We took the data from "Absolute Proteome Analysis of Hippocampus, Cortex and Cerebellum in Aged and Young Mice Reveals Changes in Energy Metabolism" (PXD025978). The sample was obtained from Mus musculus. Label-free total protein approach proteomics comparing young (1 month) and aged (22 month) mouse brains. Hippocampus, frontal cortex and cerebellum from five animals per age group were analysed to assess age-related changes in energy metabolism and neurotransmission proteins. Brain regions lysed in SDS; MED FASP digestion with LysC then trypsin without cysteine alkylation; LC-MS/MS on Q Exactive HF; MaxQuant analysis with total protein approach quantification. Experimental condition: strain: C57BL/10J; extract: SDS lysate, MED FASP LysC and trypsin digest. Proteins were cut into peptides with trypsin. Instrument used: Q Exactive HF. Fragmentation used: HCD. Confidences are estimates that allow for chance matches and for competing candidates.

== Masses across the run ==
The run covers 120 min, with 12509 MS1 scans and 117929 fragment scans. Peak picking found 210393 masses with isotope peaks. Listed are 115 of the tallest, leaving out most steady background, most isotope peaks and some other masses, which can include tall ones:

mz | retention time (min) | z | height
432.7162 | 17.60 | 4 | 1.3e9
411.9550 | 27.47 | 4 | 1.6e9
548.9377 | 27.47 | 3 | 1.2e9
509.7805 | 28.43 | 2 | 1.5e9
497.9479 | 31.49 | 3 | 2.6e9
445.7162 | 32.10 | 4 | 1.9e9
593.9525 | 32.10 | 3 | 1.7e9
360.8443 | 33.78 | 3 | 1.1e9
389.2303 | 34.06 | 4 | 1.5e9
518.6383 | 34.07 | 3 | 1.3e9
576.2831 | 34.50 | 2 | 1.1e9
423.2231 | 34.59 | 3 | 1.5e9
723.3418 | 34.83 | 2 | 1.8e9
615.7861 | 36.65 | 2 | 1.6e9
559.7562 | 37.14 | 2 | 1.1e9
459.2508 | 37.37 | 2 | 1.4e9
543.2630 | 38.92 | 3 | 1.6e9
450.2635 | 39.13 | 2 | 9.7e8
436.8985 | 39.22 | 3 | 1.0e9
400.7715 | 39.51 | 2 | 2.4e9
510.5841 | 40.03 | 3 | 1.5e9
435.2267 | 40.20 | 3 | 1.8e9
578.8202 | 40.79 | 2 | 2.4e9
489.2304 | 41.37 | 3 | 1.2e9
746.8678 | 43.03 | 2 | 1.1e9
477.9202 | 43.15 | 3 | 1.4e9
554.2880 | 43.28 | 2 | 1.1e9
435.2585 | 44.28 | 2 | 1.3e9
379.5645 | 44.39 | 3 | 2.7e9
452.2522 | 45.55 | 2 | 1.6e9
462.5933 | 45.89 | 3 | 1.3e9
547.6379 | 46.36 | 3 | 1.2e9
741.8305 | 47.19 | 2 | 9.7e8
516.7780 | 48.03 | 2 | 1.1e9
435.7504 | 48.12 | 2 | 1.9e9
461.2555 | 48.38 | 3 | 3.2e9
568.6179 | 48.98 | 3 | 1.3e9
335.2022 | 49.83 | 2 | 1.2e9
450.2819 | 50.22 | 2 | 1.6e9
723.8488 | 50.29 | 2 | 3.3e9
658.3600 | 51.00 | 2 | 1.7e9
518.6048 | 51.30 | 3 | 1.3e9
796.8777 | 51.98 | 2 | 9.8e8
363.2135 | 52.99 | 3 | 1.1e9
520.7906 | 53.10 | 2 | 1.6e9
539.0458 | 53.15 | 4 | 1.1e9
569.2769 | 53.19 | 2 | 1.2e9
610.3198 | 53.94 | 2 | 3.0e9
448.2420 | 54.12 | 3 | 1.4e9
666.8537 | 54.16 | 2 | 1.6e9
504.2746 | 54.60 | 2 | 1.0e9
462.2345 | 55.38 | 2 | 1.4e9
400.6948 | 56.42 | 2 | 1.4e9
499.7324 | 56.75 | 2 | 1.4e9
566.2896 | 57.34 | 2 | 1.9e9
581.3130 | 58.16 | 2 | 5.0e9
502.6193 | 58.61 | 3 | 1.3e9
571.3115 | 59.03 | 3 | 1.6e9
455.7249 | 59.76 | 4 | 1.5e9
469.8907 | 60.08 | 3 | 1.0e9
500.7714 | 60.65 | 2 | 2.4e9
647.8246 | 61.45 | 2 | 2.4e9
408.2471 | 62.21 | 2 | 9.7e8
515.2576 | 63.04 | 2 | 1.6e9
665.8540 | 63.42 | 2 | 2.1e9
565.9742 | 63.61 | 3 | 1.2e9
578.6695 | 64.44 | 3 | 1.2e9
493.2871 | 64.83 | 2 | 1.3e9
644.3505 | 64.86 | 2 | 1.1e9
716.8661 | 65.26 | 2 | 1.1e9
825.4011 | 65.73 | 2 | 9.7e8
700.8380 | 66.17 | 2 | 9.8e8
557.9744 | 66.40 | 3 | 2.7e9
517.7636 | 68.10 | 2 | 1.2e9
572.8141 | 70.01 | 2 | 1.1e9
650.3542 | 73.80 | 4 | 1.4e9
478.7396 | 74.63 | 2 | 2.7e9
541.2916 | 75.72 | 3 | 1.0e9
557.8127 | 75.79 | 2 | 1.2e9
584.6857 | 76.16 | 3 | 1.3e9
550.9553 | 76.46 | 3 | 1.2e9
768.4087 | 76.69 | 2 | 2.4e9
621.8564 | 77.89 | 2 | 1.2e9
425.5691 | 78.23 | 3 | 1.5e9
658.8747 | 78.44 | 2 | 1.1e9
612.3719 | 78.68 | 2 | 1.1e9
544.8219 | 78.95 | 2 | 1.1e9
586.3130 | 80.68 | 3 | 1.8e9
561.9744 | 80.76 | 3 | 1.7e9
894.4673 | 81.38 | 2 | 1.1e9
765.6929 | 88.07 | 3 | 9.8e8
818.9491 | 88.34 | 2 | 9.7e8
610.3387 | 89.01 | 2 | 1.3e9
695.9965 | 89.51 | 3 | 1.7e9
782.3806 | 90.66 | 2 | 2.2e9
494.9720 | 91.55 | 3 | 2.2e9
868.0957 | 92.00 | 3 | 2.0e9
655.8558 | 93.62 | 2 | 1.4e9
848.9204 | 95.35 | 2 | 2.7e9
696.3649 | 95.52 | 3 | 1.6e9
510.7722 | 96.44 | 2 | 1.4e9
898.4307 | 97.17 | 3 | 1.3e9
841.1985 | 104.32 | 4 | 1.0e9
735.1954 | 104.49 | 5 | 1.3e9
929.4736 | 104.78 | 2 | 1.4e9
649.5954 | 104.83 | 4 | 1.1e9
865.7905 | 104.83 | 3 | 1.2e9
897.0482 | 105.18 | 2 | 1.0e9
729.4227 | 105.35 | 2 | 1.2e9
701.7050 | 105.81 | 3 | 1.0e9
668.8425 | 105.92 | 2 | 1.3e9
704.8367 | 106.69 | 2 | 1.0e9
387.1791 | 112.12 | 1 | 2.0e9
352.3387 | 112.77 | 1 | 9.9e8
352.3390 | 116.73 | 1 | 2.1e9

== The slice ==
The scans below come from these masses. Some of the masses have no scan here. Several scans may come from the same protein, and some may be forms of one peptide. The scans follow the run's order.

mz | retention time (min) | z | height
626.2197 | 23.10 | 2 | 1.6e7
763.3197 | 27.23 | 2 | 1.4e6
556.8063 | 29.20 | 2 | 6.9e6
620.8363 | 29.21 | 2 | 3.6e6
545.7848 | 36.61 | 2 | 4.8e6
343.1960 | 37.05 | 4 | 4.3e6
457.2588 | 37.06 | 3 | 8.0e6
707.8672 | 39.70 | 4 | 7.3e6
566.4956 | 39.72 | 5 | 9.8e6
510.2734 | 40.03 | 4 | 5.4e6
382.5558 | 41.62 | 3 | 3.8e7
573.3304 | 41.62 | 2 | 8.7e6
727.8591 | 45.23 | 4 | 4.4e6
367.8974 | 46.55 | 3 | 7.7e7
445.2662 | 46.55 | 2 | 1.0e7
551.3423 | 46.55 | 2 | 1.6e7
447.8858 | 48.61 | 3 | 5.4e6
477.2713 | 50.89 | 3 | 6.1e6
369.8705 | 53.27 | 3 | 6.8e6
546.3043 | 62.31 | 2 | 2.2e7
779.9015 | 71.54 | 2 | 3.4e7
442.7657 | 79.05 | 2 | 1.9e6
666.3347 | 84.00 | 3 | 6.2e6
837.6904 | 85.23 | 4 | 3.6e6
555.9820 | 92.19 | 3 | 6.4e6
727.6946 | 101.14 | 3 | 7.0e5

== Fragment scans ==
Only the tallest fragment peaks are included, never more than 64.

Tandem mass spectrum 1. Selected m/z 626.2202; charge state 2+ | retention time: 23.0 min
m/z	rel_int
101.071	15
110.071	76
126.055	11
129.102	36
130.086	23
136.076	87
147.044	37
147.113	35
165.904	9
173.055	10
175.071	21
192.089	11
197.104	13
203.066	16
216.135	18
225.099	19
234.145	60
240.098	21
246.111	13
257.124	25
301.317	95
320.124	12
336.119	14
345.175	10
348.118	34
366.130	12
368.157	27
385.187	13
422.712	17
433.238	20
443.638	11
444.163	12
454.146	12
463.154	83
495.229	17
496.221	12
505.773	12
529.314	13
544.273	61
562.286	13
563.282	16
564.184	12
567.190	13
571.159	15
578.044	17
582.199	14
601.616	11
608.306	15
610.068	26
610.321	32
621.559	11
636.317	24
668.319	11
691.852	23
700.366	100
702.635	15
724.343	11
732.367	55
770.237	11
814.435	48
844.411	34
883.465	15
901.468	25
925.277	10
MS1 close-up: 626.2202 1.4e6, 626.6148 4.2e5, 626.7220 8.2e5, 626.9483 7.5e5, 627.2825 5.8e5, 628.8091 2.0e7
Match: unidentified

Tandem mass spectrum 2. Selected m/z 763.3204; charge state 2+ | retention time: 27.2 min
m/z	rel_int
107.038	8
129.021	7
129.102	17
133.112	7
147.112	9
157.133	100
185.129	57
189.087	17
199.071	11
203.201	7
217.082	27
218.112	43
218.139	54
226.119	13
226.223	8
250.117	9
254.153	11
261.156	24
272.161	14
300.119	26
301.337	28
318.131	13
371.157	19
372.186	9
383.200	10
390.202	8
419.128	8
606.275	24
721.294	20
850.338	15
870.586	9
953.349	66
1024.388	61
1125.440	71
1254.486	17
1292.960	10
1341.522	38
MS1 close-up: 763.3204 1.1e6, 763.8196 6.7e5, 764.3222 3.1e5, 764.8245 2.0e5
Match: ALSETACEDSEENK
Assignment confidence: 0.99
Peaks accounted for: 129.102 -> y1-H2O, 147.112 -> y1, 157.133 -> a2, 185.129 -> b2, 189.087 -> internal SE-CO, 199.071 -> internal SE-H2O, 217.082 -> internal SE, 254.153 -> b3-H2O, 261.156 -> y2, 272.161 -> b3, 300.119 -> internal SET-H2O, 318.131 -> internal SET, 372.186 -> y3-H2O, 390.202 -> y3, 606.275 -> y5, 721.294 -> y6, 850.338 -> y7, 953.349 -> y8, 1024.388 -> y9, 1125.440 -> y10, 1254.486 -> y11, 1341.522 -> y12

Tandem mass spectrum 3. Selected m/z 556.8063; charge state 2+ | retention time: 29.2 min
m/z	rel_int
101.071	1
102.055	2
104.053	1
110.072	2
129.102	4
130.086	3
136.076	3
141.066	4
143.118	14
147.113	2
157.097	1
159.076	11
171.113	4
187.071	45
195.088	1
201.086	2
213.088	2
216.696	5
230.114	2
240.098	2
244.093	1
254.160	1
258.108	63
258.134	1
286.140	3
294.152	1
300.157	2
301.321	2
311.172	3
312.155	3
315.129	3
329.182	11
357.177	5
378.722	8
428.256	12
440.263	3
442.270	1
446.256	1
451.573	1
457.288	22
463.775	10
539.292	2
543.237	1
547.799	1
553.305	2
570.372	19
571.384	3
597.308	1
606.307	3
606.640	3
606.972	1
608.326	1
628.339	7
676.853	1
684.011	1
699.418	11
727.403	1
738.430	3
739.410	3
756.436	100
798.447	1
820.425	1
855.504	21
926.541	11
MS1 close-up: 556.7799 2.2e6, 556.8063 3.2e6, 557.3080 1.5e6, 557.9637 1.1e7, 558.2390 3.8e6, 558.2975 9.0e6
Match: GEAVGELPRGK
Assignment confidence: 0.99
Peaks accounted for: 102.055 -> immonium E, 129.102 -> y1-H2O, 130.086 -> y1-NH3, 143.118 -> internal AV-CO, 147.113 -> y1, 157.097 -> internal VG, 159.076 -> a2, 171.113 -> internal AV, 187.071 -> b2, 201.086 -> internal EA, 230.114 -> a3, 240.098 -> b3-H2O, 254.160 -> internal PR, 258.108 -> b3, 286.140 -> internal VGE, 300.157 -> internal EAV, 329.182 -> a4, 357.177 -> b4, 378.722 -> y7^2+, 428.256 -> y8^2+, 440.263 -> y4-NH3, 457.288 -> y4, 463.775 -> y9^2+, 543.237 -> b6, 547.799 -> p-H2O^2+, 570.372 -> y5, 699.418 -> y6, 738.430 -> y7-H2O, 739.410 -> y7-NH3, 756.436 -> y7, 855.504 -> y8, 926.541 -> y9

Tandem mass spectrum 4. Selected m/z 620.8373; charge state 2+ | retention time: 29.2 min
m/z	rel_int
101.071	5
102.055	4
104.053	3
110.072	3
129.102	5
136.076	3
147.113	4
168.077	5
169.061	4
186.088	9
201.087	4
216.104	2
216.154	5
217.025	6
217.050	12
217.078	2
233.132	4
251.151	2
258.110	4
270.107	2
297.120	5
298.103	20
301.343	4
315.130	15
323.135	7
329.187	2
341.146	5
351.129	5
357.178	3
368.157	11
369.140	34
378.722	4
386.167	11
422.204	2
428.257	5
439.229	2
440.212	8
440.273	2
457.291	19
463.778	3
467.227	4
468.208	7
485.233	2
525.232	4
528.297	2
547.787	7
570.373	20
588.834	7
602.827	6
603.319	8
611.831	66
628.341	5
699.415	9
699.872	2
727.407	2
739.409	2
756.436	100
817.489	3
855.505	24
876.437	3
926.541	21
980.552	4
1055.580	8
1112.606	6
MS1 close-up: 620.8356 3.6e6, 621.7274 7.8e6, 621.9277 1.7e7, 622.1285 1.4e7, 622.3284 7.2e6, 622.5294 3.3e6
Against scan 3, the neutral mass is about 128.06 Da heavier. The two peak together, so the shorter may have broken off the longer in the ion source. Shared peaks include scan 3's y5, y6, y7, y7^2+, y8, y8^2+, y9 and y9^2+. Moved by the same mass: scan 3's b2 to 315.130 (b3 here), b3 to 386.167 (b4 here), b4 to 485.233 (b5 here).
Match: QGEAVGELPRGK
Assignment confidence: 0.99
Peaks accounted for: 101.071 -> a1, 102.055 -> immonium E, 129.102 -> y1-H2O, 147.113 -> y1, 168.077 -> b2-H2O, 169.061 -> b2-NH3, 186.088 -> b2, 201.087 -> internal EA, 258.110 -> internal GEA, 297.120 -> b3-H2O, 298.103 -> b3-NH3, 315.130 -> b3, 357.178 -> internal GEAV, 368.157 -> b4-H2O, 369.140 -> b4-NH3, 378.722 -> y7^2+, 386.167 -> b4, 428.257 -> y8^2+, 457.291 -> y4, 463.778 -> y9^2+, 467.227 -> b5-H2O, 468.208 -> b5-NH3, 485.233 -> b5, 525.232 -> b6-NH3, 528.297 -> y10^2+, 547.787 -> b11^2+, 570.373 -> y5, 611.831 -> p-H2O^2+, 699.415 -> y6, 739.409 -> y7-NH3, 756.436 -> y7, 855.505 -> y8, 926.541 -> y9, 1055.580 -> y10, 1112.606 -> y11

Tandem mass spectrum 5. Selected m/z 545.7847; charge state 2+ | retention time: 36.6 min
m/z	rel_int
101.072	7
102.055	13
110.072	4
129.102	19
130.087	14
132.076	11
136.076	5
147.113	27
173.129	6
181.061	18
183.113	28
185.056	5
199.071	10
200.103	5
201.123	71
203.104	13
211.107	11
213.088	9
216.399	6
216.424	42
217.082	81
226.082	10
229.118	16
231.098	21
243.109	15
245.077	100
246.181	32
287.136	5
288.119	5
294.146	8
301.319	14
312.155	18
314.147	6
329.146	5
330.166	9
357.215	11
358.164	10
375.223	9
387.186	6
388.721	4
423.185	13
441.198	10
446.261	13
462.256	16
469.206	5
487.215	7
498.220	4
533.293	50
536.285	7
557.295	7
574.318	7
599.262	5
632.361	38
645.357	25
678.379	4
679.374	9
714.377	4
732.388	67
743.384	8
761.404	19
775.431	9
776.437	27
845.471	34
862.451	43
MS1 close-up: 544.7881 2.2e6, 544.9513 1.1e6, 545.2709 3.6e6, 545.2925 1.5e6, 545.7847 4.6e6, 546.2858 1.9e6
Match: EVTEVASEVK
Assignment confidence: 0.99
Peaks accounted for: 102.055 -> a1, 129.102 -> y1-H2O, 130.087 -> y1-NH3, 147.113 -> y1, 201.123 -> a2, 211.107 -> b2-H2O, 229.118 -> b2, 246.181 -> y2, 288.119 -> internal ASE, 312.155 -> b3-H2O, 330.166 -> b3, 357.215 -> y3-H2O, 375.223 -> y3, 387.186 -> internal EVAS, 441.198 -> b4-H2O, 462.256 -> y4, 533.293 -> y5, 632.361 -> y6, 761.404 -> y7, 862.451 -> y8
Likely co-fragmented peptide: DELSAQAEVK (2+), giving 245.077 -> b2, 446.261 -> y4, 574.318 -> y5, 645.357 -> y6, 732.388 -> y7, 845.471 -> y8

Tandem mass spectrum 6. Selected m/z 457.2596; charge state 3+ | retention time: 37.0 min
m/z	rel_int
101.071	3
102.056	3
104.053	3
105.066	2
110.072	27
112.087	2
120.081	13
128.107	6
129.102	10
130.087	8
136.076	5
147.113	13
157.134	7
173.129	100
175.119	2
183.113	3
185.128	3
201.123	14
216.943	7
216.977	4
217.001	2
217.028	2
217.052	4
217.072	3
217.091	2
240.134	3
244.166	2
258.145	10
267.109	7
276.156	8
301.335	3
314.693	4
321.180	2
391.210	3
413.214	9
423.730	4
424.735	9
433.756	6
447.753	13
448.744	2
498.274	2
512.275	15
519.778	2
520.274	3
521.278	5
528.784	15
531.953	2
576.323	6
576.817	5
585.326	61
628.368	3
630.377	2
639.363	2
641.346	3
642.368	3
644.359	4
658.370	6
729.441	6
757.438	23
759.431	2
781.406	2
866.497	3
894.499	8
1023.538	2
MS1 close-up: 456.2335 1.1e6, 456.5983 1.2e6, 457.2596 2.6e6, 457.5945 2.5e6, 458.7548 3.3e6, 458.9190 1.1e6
Match: SIIGRTMVVHEK
Assignment confidence: 0.99
Peaks accounted for: 102.056 -> immonium E, 104.053 -> immonium M, 110.072 -> immonium H, 112.087 -> immonium R-NH3, 129.102 -> y1-H2O, 130.087 -> y1-NH3, 147.113 -> y1, 173.129 -> a2, 183.113 -> b2-H2O, 201.123 -> b2, 258.145 -> y2-H2O, 267.109 -> internal HE, 276.156 -> y2, 314.693 -> b6^2+, 413.214 -> y3, 519.778 -> y9-H2O^2+, 520.274 -> y9-NH3^2+, 528.784 -> y9^2+, 576.323 -> y10-H2O^2+, 576.817 -> y10-NH3^2+, 585.326 -> y10^2+

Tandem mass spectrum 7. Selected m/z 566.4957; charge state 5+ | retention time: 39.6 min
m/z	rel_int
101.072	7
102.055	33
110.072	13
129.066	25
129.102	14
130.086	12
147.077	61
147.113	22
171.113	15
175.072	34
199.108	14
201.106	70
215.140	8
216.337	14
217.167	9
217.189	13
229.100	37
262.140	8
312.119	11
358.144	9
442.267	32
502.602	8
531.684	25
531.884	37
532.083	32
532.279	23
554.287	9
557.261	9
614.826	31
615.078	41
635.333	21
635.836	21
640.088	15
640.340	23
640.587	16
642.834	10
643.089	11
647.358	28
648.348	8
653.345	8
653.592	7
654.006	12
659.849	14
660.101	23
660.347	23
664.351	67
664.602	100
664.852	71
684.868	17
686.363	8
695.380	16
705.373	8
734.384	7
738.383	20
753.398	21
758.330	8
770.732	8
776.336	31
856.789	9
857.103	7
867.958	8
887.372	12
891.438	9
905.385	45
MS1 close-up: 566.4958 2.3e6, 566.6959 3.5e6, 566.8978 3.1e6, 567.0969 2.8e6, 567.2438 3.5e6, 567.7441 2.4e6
Match: SSPTPRATAPQTQHVSPMRQVEPPTK
Assignment confidence: 0.90
Peaks accounted for: 101.072 -> immonium Q, 102.055 -> immonium E, 110.072 -> immonium H, 129.102 -> y1-H2O, 130.086 -> y1-NH3, 147.077 -> a2, 147.113 -> y1, 175.072 -> b2, 442.267 -> y4, 502.602 -> y13^3+, 531.684 -> y24^5+, 531.884 -> y24^5+ iso1, 532.083 -> y24^5+ iso2, 532.279 -> y24^5+ iso3, 554.287 -> y5-NH3, 635.333 -> y11^2+, 635.836 -> y11^2+ iso1, 653.345 -> y6-NH3, 654.006 -> y17^3+, 684.868 -> y12^2+, 753.398 -> y13^2+, 867.958 -> y15^2+

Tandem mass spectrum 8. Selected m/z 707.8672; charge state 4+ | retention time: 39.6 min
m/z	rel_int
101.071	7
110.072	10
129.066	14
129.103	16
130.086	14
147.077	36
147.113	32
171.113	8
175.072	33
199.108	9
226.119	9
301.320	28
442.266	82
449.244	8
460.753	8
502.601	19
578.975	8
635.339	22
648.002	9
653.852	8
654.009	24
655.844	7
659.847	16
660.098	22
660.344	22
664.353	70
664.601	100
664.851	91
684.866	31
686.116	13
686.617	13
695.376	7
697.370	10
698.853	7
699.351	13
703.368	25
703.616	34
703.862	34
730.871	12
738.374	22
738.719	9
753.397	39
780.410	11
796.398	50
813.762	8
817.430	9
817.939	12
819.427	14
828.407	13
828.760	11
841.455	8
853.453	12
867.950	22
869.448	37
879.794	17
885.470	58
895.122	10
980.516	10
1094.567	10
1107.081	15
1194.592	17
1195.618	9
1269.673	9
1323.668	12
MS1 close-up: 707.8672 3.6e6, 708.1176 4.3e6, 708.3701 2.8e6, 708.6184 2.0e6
The same neutral mass as scan 7, in a different charge state and at about the same time. The peaks in common include that scan's y1, y4, y11^2+, y12^2+, y13^2+, y13^3+, y15^2+ and y17^3+.
Match: SSPTPRATAPQTQHVSPMRQVEPPTK
Assignment confidence: 0.90
Peaks accounted for: 101.071 -> immonium Q, 110.072 -> immonium H, 129.103 -> y1-H2O, 130.086 -> y1-NH3, 147.077 -> a2, 147.113 -> y1, 171.113 -> internal PT-CO, 175.072 -> b2, 199.108 -> internal PT, 226.119 -> internal PQ, 442.266 -> y4, 502.601 -> y13^3+, 578.975 -> y15^3+, 635.339 -> y11^2+, 654.009 -> y17^3+, 664.353 -> y24^4+, 664.601 -> y24^4+ iso1, 664.851 -> y24^4+ iso2, 684.866 -> y12^2+, 686.116 -> y25^4+, 697.370 -> b7, 703.368 -> p-H2O^4+, 703.616 -> p-NH3^4+, 703.862 -> p-NH3^4+ iso1, 730.871 -> b14^2+, 753.397 -> y13^2+, 780.410 -> b15^2+, 796.398 -> b22^3+, 817.430 -> y14^2+, 817.939 -> y14^2+ iso1, 819.427 -> y22^3+, 828.760 -> b23^3+, 841.455 -> a9, 867.950 -> y15^2+, 869.448 -> b9, 885.470 -> y24^3+, 980.516 -> y17^2+, 1094.567 -> b11, 1195.618 -> b12, 1269.673 -> y11, 1323.668 -> b13

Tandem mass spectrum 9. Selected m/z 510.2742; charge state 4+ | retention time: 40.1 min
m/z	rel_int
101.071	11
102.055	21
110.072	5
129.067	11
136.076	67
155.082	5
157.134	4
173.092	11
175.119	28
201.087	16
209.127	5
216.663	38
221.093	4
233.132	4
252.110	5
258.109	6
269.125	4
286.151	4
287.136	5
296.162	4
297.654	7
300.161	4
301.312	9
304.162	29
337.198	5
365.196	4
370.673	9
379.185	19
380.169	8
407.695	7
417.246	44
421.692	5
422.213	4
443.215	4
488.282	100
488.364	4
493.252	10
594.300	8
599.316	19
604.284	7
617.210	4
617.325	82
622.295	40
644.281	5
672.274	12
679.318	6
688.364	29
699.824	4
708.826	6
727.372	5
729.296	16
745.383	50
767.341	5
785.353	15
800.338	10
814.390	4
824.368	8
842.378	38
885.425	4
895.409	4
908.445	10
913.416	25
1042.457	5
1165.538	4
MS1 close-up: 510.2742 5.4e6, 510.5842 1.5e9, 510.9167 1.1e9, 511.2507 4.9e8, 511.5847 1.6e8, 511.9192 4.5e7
Match: none found
Part of the spectrum fits: IGGHGAEYGAEALER (3+), giving 175.119 -> y1, 304.162 -> y2, 365.196 -> b4, 417.246 -> y3, 422.213 -> b5, 488.282 -> y4, 493.252 -> b6, 617.325 -> y5, 622.295 -> b7, 688.364 -> y6, 745.383 -> y7, 785.353 -> b8, 842.378 -> b9, 908.445 -> y8, 913.416 -> b10, 1042.457 -> b11

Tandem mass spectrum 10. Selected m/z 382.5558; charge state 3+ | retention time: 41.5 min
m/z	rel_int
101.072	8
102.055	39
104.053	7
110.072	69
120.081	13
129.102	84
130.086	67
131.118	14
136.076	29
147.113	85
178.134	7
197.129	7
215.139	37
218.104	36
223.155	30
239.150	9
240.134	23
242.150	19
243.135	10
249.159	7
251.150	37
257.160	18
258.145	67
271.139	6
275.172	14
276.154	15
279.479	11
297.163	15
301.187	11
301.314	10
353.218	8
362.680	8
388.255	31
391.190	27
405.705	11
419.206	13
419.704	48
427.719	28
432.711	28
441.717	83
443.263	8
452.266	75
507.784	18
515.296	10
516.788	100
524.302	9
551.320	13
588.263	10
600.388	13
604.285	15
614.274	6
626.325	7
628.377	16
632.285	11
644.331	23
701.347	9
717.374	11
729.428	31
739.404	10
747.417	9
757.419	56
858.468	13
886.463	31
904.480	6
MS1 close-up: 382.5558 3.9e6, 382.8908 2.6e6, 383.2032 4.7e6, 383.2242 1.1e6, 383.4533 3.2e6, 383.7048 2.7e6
Match: LEARLSSLEK
Assignment confidence: 0.99
Peaks accounted for: 102.055 -> immonium E, 129.102 -> y1-H2O, 130.086 -> y1-NH3, 147.113 -> y1, 215.139 -> a2, 243.135 -> b2, 258.145 -> y2-H2O, 276.154 -> y2, 443.263 -> y8-H2O^2+, 452.266 -> y8^2+, 507.784 -> y9-H2O^2+, 516.788 -> y9^2+, 729.428 -> a7, 739.404 -> b7-H2O, 757.419 -> b7

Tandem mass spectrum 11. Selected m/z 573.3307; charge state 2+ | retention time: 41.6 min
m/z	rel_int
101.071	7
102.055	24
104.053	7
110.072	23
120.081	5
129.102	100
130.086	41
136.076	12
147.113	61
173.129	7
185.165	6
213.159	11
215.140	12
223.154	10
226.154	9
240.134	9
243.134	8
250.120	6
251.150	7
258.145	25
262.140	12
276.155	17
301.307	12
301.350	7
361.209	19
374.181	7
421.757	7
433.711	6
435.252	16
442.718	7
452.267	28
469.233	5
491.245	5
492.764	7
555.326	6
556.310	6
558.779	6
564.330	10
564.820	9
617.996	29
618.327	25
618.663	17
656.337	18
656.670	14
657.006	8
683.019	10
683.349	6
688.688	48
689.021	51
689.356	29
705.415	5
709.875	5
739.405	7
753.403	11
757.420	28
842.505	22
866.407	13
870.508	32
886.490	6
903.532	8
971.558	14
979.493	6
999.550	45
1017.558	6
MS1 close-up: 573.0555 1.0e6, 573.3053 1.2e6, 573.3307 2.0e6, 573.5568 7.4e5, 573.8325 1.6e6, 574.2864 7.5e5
The same neutral mass as scan 10, at another charge and at about the same time. Shared peaks include that scan's b2, b7, y1, y2 and y8^2+.
Match: LEARLSSLEK
Assignment confidence: 0.90
Peaks accounted for: 102.055 -> immonium E, 129.102 -> y1-H2O, 130.086 -> y1-NH3, 147.113 -> y1, 215.140 -> a2, 243.134 -> b2, 258.145 -> y2-H2O, 276.155 -> y2, 452.267 -> y8^2+, 564.330 -> p-H2O^2+, 564.820 -> p-NH3^2+, 739.405 -> b7-H2O, 757.420 -> b7, 870.508 -> b8, 903.532 -> y8, 971.558 -> a9, 999.550 -> b9

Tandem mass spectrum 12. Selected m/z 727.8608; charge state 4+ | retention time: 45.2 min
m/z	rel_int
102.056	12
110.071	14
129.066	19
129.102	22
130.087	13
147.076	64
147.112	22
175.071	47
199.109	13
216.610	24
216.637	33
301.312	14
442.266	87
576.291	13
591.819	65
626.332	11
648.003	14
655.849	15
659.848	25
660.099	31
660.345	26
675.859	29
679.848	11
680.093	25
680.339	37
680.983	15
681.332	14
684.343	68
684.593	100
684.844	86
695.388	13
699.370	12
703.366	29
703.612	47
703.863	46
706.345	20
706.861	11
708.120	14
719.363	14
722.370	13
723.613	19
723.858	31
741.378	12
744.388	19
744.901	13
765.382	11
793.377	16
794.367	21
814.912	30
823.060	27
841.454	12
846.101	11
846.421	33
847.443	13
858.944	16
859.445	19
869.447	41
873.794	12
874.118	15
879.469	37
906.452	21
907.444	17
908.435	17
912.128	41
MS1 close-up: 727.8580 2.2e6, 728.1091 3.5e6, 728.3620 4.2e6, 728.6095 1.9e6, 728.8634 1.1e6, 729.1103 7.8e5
Relative to scan 7, the neutral mass is about 79.97 Da heavier. The peaks in common include that scan's b2, y1 and y4. Moved by the same mass, divided by the ion's charge: that scan's y13^2+ to 793.377.
Match: SSPTPRATAPQTQHVS[+79.9663]PMRQVEPPTK
Assignment confidence: 0.85
Lower-ranked matches: another sequence or form (0.15)
Peaks accounted for: 102.056 -> immonium E, 110.071 -> immonium H, 129.102 -> y1-H2O, 130.087 -> y1-NH3, 147.076 -> a2, 147.112 -> y1, 175.071 -> b2, 442.266 -> y4, 591.819 -> y10^2+, 626.332 -> b6, 675.859 -> y12-H3PO4^2+, 680.339 -> b7-NH3, 684.343 -> y24^4+, 684.593 -> y24^4+ iso1, 684.844 -> y24^4+ iso2, 703.366 -> p-H3PO4^4+, 703.612 -> p-H3PO4^4+ iso1, 703.863 -> p-H3PO4^4+ iso2, 723.613 -> p-NH3^4+, 723.858 -> p-NH3^4+ iso1, 744.388 -> y13-H3PO4^2+, 793.377 -> y13^2+, 814.912 -> b16-H3PO4^2+, 823.060 -> b22^3+, 841.454 -> a9, 846.101 -> y22^3+, 858.944 -> y15-H3PO4^2+, 859.445 -> y15-H3PO4^2+ iso1, 869.447 -> b9, 912.128 -> y24^3+

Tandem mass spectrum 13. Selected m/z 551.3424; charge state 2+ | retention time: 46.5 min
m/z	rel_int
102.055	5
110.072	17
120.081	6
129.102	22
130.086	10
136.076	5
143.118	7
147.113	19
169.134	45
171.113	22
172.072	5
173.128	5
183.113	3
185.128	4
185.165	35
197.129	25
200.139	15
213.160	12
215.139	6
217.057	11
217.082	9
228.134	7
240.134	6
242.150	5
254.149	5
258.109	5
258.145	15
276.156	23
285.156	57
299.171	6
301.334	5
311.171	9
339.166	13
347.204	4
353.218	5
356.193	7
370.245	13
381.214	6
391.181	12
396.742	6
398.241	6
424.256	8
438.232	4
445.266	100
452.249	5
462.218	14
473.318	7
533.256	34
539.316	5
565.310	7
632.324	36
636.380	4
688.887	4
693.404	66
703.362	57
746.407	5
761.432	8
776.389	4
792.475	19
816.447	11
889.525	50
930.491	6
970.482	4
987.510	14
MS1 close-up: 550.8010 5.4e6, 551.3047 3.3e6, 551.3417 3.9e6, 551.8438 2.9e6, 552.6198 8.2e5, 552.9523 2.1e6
Match: LVPVGYGIRK
Assignment confidence: 0.99
Peaks accounted for: 129.102 -> y1-H2O, 130.086 -> y1-NH3, 136.076 -> immonium Y, 147.113 -> y1, 185.165 -> a2, 213.160 -> b2, 254.149 -> internal PVG, 347.204 -> y6^2+, 353.218 -> internal VPVG, 396.742 -> y7^2+, 445.266 -> y8^2+, 473.318 -> y4, 636.380 -> y5, 693.404 -> y6, 792.475 -> y7, 889.525 -> y8
Likely co-fragmented peptide: LGNLAVAADEK (2+), giving 171.113 -> b2, 276.156 -> y2, 285.156 -> b3, 391.181 -> y3, 398.241 -> b4, 462.218 -> y4, 533.256 -> y5, 632.324 -> y6, 703.362 -> y7, 816.447 -> y8, 930.491 -> y9, 987.510 -> y10

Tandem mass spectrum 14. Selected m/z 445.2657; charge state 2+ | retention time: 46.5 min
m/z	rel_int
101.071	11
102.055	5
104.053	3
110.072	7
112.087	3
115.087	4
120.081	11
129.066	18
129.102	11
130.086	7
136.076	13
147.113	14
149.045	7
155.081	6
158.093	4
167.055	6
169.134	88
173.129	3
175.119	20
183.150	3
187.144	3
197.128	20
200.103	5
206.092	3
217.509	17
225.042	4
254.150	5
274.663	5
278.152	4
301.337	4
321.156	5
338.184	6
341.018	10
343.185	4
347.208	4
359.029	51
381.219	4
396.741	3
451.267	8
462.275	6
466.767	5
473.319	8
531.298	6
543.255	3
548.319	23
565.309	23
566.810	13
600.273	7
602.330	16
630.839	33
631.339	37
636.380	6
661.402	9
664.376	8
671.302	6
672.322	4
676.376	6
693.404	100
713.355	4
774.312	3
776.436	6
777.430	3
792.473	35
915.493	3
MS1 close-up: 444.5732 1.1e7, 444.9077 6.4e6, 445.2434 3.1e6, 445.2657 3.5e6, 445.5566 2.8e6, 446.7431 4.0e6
Against scan 13, this peptide measures about 212.15 Da lighter. The two peak together, so the shorter may have broken off the longer in the ion source. The peaks in common include that scan's y1, y4, y5, y6, y6^2+, y7 and y7^2+.
Match: PVGYGIRK
Assignment confidence: 0.98
Peaks accounted for: 112.087 -> immonium R-NH3, 129.102 -> y1-H2O, 130.086 -> y1-NH3, 136.076 -> immonium Y, 147.113 -> y1, 169.134 -> a2, 197.128 -> b2, 254.150 -> b3, 347.208 -> y6^2+, 396.741 -> y7^2+, 473.319 -> y4, 636.380 -> y5, 676.376 -> y6-NH3, 693.404 -> y6, 792.473 -> y7

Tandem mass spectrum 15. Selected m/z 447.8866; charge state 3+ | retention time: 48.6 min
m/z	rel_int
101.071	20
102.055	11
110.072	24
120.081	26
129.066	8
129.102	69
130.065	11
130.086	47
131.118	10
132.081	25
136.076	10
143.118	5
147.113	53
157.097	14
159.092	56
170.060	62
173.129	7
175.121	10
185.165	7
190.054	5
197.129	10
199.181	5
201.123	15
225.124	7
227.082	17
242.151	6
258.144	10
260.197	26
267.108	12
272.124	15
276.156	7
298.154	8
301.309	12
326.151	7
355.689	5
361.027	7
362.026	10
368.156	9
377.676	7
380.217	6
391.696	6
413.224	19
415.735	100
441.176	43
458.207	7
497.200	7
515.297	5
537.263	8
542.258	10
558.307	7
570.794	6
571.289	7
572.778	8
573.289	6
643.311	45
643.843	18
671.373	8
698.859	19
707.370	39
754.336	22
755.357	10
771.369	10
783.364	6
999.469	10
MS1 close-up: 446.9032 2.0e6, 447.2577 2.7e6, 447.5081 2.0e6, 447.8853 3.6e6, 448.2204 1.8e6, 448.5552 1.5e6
Match: WGVDLQTEHEK
Assignment confidence: 0.99
Peaks accounted for: 101.071 -> immonium Q, 102.055 -> immonium E, 110.072 -> immonium H, 129.102 -> y1-H2O, 130.086 -> y1-NH3, 147.113 -> y1, 159.092 -> immonium W, 258.144 -> y2-H2O, 272.124 -> internal GVD, 276.156 -> y2, 368.156 -> internal TEH, 377.676 -> y6-NH3^2+, 458.207 -> b4, 497.200 -> internal TEHE, 542.258 -> y4, 571.289 -> b5, 643.311 -> y5, 754.336 -> y6-NH3, 771.369 -> y6, 783.364 -> b7-NH3, 999.469 -> y8

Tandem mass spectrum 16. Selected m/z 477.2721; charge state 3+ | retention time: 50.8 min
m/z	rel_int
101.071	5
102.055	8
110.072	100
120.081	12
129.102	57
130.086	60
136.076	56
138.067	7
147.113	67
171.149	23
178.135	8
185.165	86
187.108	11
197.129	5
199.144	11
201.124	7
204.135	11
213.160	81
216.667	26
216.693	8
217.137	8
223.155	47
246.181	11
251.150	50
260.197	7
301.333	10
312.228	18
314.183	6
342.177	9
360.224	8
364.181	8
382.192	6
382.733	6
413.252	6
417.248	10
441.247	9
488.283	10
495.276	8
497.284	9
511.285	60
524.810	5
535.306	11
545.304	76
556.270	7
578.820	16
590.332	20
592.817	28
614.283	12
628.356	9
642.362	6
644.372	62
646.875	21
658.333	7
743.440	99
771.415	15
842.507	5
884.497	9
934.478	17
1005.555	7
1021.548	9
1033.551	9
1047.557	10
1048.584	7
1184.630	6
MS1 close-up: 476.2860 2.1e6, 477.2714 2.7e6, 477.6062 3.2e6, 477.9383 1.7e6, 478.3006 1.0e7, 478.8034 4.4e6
Match: HLMLLRQEYVK
Assignment confidence: 0.99
Peaks accounted for: 101.071 -> immonium Q, 102.055 -> immonium E, 110.072 -> immonium H, 129.102 -> y1-H2O, 130.086 -> y1-NH3, 136.076 -> immonium Y, 147.113 -> y1, 223.155 -> a2, 246.181 -> y2, 251.150 -> b2, 364.181 -> b3-H2O, 382.192 -> b3, 382.733 -> b6^2+, 495.276 -> b4, 511.285 -> b8^2+, 524.810 -> y8^2+, 590.332 -> y9^2+, 592.817 -> b9^2+, 646.875 -> y10^2+, 1184.630 -> b9

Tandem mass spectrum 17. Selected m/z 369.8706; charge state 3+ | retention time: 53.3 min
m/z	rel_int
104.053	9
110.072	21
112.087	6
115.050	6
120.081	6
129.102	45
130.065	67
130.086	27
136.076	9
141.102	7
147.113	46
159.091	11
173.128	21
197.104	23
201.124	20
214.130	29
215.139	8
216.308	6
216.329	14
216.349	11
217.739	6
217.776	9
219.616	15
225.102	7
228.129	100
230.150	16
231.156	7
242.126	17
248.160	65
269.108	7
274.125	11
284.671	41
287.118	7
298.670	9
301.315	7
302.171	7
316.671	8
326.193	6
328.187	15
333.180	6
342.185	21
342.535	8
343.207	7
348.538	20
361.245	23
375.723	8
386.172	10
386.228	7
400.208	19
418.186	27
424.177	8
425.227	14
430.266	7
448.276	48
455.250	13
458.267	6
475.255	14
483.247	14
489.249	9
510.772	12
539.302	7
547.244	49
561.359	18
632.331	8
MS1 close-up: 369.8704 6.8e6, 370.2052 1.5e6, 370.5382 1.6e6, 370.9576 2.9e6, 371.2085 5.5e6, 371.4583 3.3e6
Match: GRWM[+15.9949]LSLTK
Assignment confidence: 0.99
Peaks accounted for: 104.053 -> immonium M, 112.087 -> immonium R-NH3, 129.102 -> y1-H2O, 130.086 -> y1-NH3, 147.113 -> y1, 159.091 -> immonium W, 197.104 -> b2-NH3, 214.130 -> b2, 230.150 -> y2-H2O, 248.160 -> y2, 274.125 -> b4^2+, 302.171 -> internal SLT, 348.538 -> p-CH4SO^3+, 361.245 -> y3, 400.208 -> b3, 430.266 -> y4-H2O, 448.276 -> y4, 483.247 -> b4-CH4SO, 547.244 -> b4, 561.359 -> y5

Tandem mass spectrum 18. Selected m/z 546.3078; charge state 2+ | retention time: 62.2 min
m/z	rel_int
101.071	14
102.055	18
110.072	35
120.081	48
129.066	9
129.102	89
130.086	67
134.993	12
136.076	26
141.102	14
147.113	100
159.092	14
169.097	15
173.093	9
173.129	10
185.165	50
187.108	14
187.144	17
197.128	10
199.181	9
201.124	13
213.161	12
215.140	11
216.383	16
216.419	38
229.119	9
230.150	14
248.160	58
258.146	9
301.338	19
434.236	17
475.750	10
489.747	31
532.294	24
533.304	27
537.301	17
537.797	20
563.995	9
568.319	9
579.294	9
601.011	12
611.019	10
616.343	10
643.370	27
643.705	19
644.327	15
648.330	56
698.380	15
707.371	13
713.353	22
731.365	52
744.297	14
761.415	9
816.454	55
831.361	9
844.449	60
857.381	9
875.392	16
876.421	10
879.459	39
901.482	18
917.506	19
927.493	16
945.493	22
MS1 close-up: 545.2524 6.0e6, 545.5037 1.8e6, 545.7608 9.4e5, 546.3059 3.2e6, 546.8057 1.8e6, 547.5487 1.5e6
Match: GRWMLSLTK
Assignment confidence: 0.99
Peaks accounted for: 129.102 -> y1-H2O, 130.086 -> y1-NH3, 147.113 -> y1, 159.092 -> immonium W, 230.150 -> y2-H2O, 248.160 -> y2, 537.301 -> p-H2O^2+, 537.797 -> p-H2O^2+ iso1, 616.343 -> a5, 644.327 -> b5, 713.353 -> b6-H2O, 731.365 -> b6, 816.454 -> a7, 844.449 -> b7, 917.506 -> a8, 927.493 -> b8-H2O, 945.493 -> b8

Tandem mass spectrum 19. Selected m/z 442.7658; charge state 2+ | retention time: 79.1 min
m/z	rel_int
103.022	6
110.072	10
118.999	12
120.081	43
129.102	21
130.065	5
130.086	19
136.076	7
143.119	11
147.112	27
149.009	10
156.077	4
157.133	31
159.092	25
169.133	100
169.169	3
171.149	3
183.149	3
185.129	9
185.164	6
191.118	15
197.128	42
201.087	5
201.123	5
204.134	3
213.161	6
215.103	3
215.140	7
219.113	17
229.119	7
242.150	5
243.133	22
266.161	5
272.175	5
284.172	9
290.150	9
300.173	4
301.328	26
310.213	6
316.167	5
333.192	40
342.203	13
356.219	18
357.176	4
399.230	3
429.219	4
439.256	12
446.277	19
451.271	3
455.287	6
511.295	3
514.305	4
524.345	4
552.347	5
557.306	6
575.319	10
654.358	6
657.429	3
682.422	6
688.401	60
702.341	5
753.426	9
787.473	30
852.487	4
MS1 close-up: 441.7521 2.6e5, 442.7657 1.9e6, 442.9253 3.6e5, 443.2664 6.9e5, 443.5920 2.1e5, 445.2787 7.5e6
Match: PVIELWK
Assignment confidence: 0.99
Peaks accounted for: 129.102 -> y1-H2O, 130.086 -> y1-NH3, 147.112 -> y1, 159.092 -> immonium W, 169.133 -> a2, 185.164 -> internal VI-CO, 197.128 -> b2, 213.161 -> internal VI, 215.140 -> internal IE-CO, 243.133 -> internal IE, 272.175 -> internal LW-CO, 300.173 -> internal LW, 310.213 -> b3, 316.167 -> y2-NH3, 333.192 -> y2, 342.203 -> internal VIE, 356.219 -> internal IEL, 439.256 -> b4, 446.277 -> y3, 455.287 -> internal VIEL, 524.345 -> a5, 552.347 -> b5, 557.306 -> y4-H2O, 575.319 -> y4, 688.401 -> y5, 787.473 -> y6

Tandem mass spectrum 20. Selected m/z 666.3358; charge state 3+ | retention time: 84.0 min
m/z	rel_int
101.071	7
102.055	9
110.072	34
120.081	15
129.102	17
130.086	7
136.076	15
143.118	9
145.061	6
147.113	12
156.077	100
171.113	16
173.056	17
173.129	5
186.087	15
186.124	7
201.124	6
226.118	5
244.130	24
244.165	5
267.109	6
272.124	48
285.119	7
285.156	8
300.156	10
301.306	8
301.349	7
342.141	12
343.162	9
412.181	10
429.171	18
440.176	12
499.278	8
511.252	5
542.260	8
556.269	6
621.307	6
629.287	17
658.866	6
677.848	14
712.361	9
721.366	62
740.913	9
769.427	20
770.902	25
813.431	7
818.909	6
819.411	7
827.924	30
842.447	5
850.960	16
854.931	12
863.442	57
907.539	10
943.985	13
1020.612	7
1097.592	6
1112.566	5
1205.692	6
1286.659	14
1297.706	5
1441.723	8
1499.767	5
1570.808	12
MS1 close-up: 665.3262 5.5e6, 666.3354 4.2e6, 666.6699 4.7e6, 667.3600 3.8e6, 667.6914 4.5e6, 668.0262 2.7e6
Match: DGVANVSIEDRVISLSGEH
Assignment confidence: 0.99
Peaks accounted for: 102.055 -> immonium E, 110.072 -> immonium H, 143.118 -> internal VA-CO, 145.061 -> a2, 156.077 -> y1, 171.113 -> internal VA, 173.056 -> b2, 173.129 -> internal SI-CO, 186.087 -> internal AN, 201.124 -> internal SI, 244.130 -> a3, 267.109 -> y2-H2O, 272.124 -> b3, 285.119 -> y2, 285.156 -> internal VAN, 342.141 -> y3, 343.162 -> b4, 429.171 -> y4, 440.176 -> b5-NH3, 499.278 -> y9^2+, 542.260 -> y5, 556.269 -> b6, 621.307 -> y11^2+, 629.287 -> y6, 677.848 -> y12^2+, 712.361 -> y13-H2O^2+, 721.366 -> y13^2+, 770.902 -> y14^2+, 818.909 -> y15-H2O^2+, 819.411 -> y15-NH3^2+, 827.924 -> y15^2+, 854.931 -> y16-NH3^2+, 863.442 -> y16^2+, 1112.566 -> y10, 1441.723 -> y13

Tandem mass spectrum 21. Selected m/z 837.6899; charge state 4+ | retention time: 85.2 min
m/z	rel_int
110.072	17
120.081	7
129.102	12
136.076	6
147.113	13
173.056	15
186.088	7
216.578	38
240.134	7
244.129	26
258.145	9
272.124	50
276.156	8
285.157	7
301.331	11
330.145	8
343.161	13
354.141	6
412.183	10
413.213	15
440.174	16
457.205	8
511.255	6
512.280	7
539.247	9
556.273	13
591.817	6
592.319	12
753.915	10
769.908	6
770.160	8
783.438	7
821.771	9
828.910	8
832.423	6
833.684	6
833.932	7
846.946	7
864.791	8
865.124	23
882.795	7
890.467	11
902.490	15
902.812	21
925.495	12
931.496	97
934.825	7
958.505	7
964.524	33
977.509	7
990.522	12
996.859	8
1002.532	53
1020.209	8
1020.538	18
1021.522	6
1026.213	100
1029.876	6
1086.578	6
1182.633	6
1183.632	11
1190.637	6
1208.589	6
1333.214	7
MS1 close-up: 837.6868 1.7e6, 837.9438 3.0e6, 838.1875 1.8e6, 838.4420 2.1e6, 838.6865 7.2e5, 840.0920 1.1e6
Against scan 20, this peptide measures about 1350.74 Da heavier. The peaks in common include that scan's b2, b3, b4 and b6.
Match: DGVANVSIEDRVISLSGEHSIIGRTMVVHEK
Assignment confidence: 0.99
Peaks accounted for: 110.072 -> immonium H, 129.102 -> y1-H2O, 147.113 -> y1, 173.056 -> b2, 186.088 -> internal AN, 244.129 -> a3, 258.145 -> y2-H2O, 272.124 -> b3, 276.156 -> y2, 285.157 -> internal VAN, 343.161 -> b4, 354.141 -> internal EHS, 413.213 -> y3, 440.174 -> b5-NH3, 457.205 -> b5, 512.280 -> y4, 539.247 -> b6-NH3, 556.273 -> b6, 753.915 -> y13^2+, 769.908 -> y28^4+, 770.160 -> y28^4+ iso1, 783.438 -> y21^3+, 821.771 -> y22^3+, 846.946 -> y15^2+, 864.791 -> y23^3+, 865.124 -> y23^3+ iso1, 890.467 -> y16^2+, 902.490 -> y24^3+, 931.496 -> y25^3+, 964.524 -> y26^3+, 990.522 -> y18^2+, 1002.532 -> y27^3+, 1026.213 -> y28^3+

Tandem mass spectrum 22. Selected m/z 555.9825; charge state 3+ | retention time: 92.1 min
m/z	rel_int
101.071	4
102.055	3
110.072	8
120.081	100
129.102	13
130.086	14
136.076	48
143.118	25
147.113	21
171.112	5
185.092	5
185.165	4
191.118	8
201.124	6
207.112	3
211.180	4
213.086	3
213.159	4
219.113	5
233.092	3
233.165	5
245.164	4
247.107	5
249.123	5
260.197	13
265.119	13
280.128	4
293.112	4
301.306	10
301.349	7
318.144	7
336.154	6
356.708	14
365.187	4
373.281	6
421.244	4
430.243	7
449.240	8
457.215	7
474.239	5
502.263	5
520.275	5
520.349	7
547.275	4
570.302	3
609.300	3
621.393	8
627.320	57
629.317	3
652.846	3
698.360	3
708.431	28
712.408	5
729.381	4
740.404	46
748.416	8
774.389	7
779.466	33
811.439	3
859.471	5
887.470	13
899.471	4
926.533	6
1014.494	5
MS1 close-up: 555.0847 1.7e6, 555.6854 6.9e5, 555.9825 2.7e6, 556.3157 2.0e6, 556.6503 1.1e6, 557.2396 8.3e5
Match: GIQRGDLFASTFLIK
Assignment confidence: 0.99
Peaks accounted for: 101.071 -> immonium Q, 120.081 -> immonium F, 129.102 -> y1-H2O, 130.086 -> y1-NH3, 143.118 -> a2, 147.113 -> y1, 171.112 -> b2, 191.118 -> internal FA-CO, 219.113 -> internal FA, 249.123 -> internal TF, 260.197 -> y2, 318.144 -> internal STF-H2O, 336.154 -> internal STF, 373.281 -> y3, 449.240 -> internal STFL, 457.215 -> internal QRGD, 520.349 -> y4, 621.393 -> y5, 627.320 -> b6, 708.431 -> y6, 712.408 -> a7, 740.404 -> b7, 748.416 -> y13^2+, 779.466 -> y7, 887.470 -> b8, 926.533 -> y8

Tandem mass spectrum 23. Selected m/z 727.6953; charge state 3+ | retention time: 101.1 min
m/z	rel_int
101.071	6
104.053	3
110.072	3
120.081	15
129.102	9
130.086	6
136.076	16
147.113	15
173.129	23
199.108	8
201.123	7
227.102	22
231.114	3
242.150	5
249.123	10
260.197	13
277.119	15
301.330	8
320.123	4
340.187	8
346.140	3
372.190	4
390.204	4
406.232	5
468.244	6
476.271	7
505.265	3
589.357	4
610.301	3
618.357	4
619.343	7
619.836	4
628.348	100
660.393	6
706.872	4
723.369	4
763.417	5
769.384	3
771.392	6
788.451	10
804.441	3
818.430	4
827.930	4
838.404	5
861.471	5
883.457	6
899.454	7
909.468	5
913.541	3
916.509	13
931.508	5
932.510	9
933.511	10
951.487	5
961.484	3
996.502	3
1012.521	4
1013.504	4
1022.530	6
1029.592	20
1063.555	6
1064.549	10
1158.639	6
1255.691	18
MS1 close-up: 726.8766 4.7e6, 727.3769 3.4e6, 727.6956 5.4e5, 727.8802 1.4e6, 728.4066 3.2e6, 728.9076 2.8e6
Match: [+42.0106]-ASYYEILDVPRSASPDDIK
Assignment confidence: 0.90
Peaks accounted for: 129.102 -> y1-H2O, 130.086 -> y1-NH3, 136.076 -> immonium Y, 147.113 -> y1, 260.197 -> y2, 346.140 -> b3-H2O, 706.872 -> y13^2+, 763.417 -> y14^2+, 827.930 -> y15^2+, 909.468 -> y16^2+
Likely co-fragmented peptide: SLPELQQALSELK (2+), giving 201.123 -> b2, 476.271 -> y4, 589.357 -> y5, 660.393 -> y6, 788.451 -> y7, 916.509 -> y8, 1029.592 -> y9, 1158.639 -> y10, 1255.691 -> y11

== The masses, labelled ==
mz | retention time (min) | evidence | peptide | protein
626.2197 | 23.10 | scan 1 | unlabelled | -
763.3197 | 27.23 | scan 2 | ALSETACEDSEENK | Lrrc8d
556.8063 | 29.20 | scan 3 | GEAVGELPRGK | Cnp
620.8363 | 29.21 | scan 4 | QGEAVGELPRGK | Cnp
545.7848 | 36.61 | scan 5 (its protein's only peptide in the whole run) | EVTEVASEVK | Map2 (rests on one peptide)
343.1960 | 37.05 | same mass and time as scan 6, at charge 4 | SIIGRTMVVHEK | Sod1
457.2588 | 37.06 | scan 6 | SIIGRTMVVHEK | Sod1
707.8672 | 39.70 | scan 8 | SSPTPRATAPQTQHVSPMRQVEPPTK | Eef1d
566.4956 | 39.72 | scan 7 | SSPTPRATAPQTQHVSPMRQVEPPTK | Eef1d
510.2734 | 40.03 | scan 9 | unlabelled | -
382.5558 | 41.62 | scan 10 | LEARLSSLEK | Eef1d
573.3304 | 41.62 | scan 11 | LEARLSSLEK | Eef1d
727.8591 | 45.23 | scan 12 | SSPTPRATAPQTQHVS[+79.9663]PMRQVEPPTK | Eef1d
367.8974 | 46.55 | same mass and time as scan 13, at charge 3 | LVPVGYGIRK | Eef1d
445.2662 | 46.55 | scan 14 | PVGYGIRK | Eef1d
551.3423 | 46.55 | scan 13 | LVPVGYGIRK | Eef1d
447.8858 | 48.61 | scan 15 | WGVDLQTEHEK | Nars2
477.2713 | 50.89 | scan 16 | HLMLLRQEYVK | Ankfy1
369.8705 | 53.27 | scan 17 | GRWM[+15.9949]LSLTK | Cnp
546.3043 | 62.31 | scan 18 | GRWMLSLTK | Cnp
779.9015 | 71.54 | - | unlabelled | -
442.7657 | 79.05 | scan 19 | PVIELWK | Pid1
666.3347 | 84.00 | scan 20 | DGVANVSIEDRVISLSGEH | Sod1
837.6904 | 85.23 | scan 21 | DGVANVSIEDRVISLSGEHSIIGRTMVVHEK | Sod1
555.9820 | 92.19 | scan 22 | GIQRGDLFASTFLIK | Ankfy1
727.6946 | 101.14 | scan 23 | [+42.0106]-ASYYEILDVPRSASPDDIK | Dnajb2

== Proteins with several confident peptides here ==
- Scans 3, 4, 17 and 18: 3 peptides of 2',3'-cyclic-nucleotide 3'-phosphodiesterase (Cnp, P16330). These scans cover residues 359-370 and 377-385 of its 420 residues.
- Scans 6, 20 and 21: 3 peptides of Superoxide dismutase [Cu-Zn] (Sod1, P08228). These scans cover residues 93-123 of its 154 residues.
- Scans 7, 8, 10, 11, 12, 13 and 14: 4 peptides of Elongation factor 1-delta (Eef1d, P57776). These scans cover residues 108-143 and 233-242 of its 281 residues.
- Scans 16 and 22: 2 peptides of Rabankyrin-5 (Ankfy1, Q810B6). These scans cover residues 12-22 and 296-310 of its 1169 residues.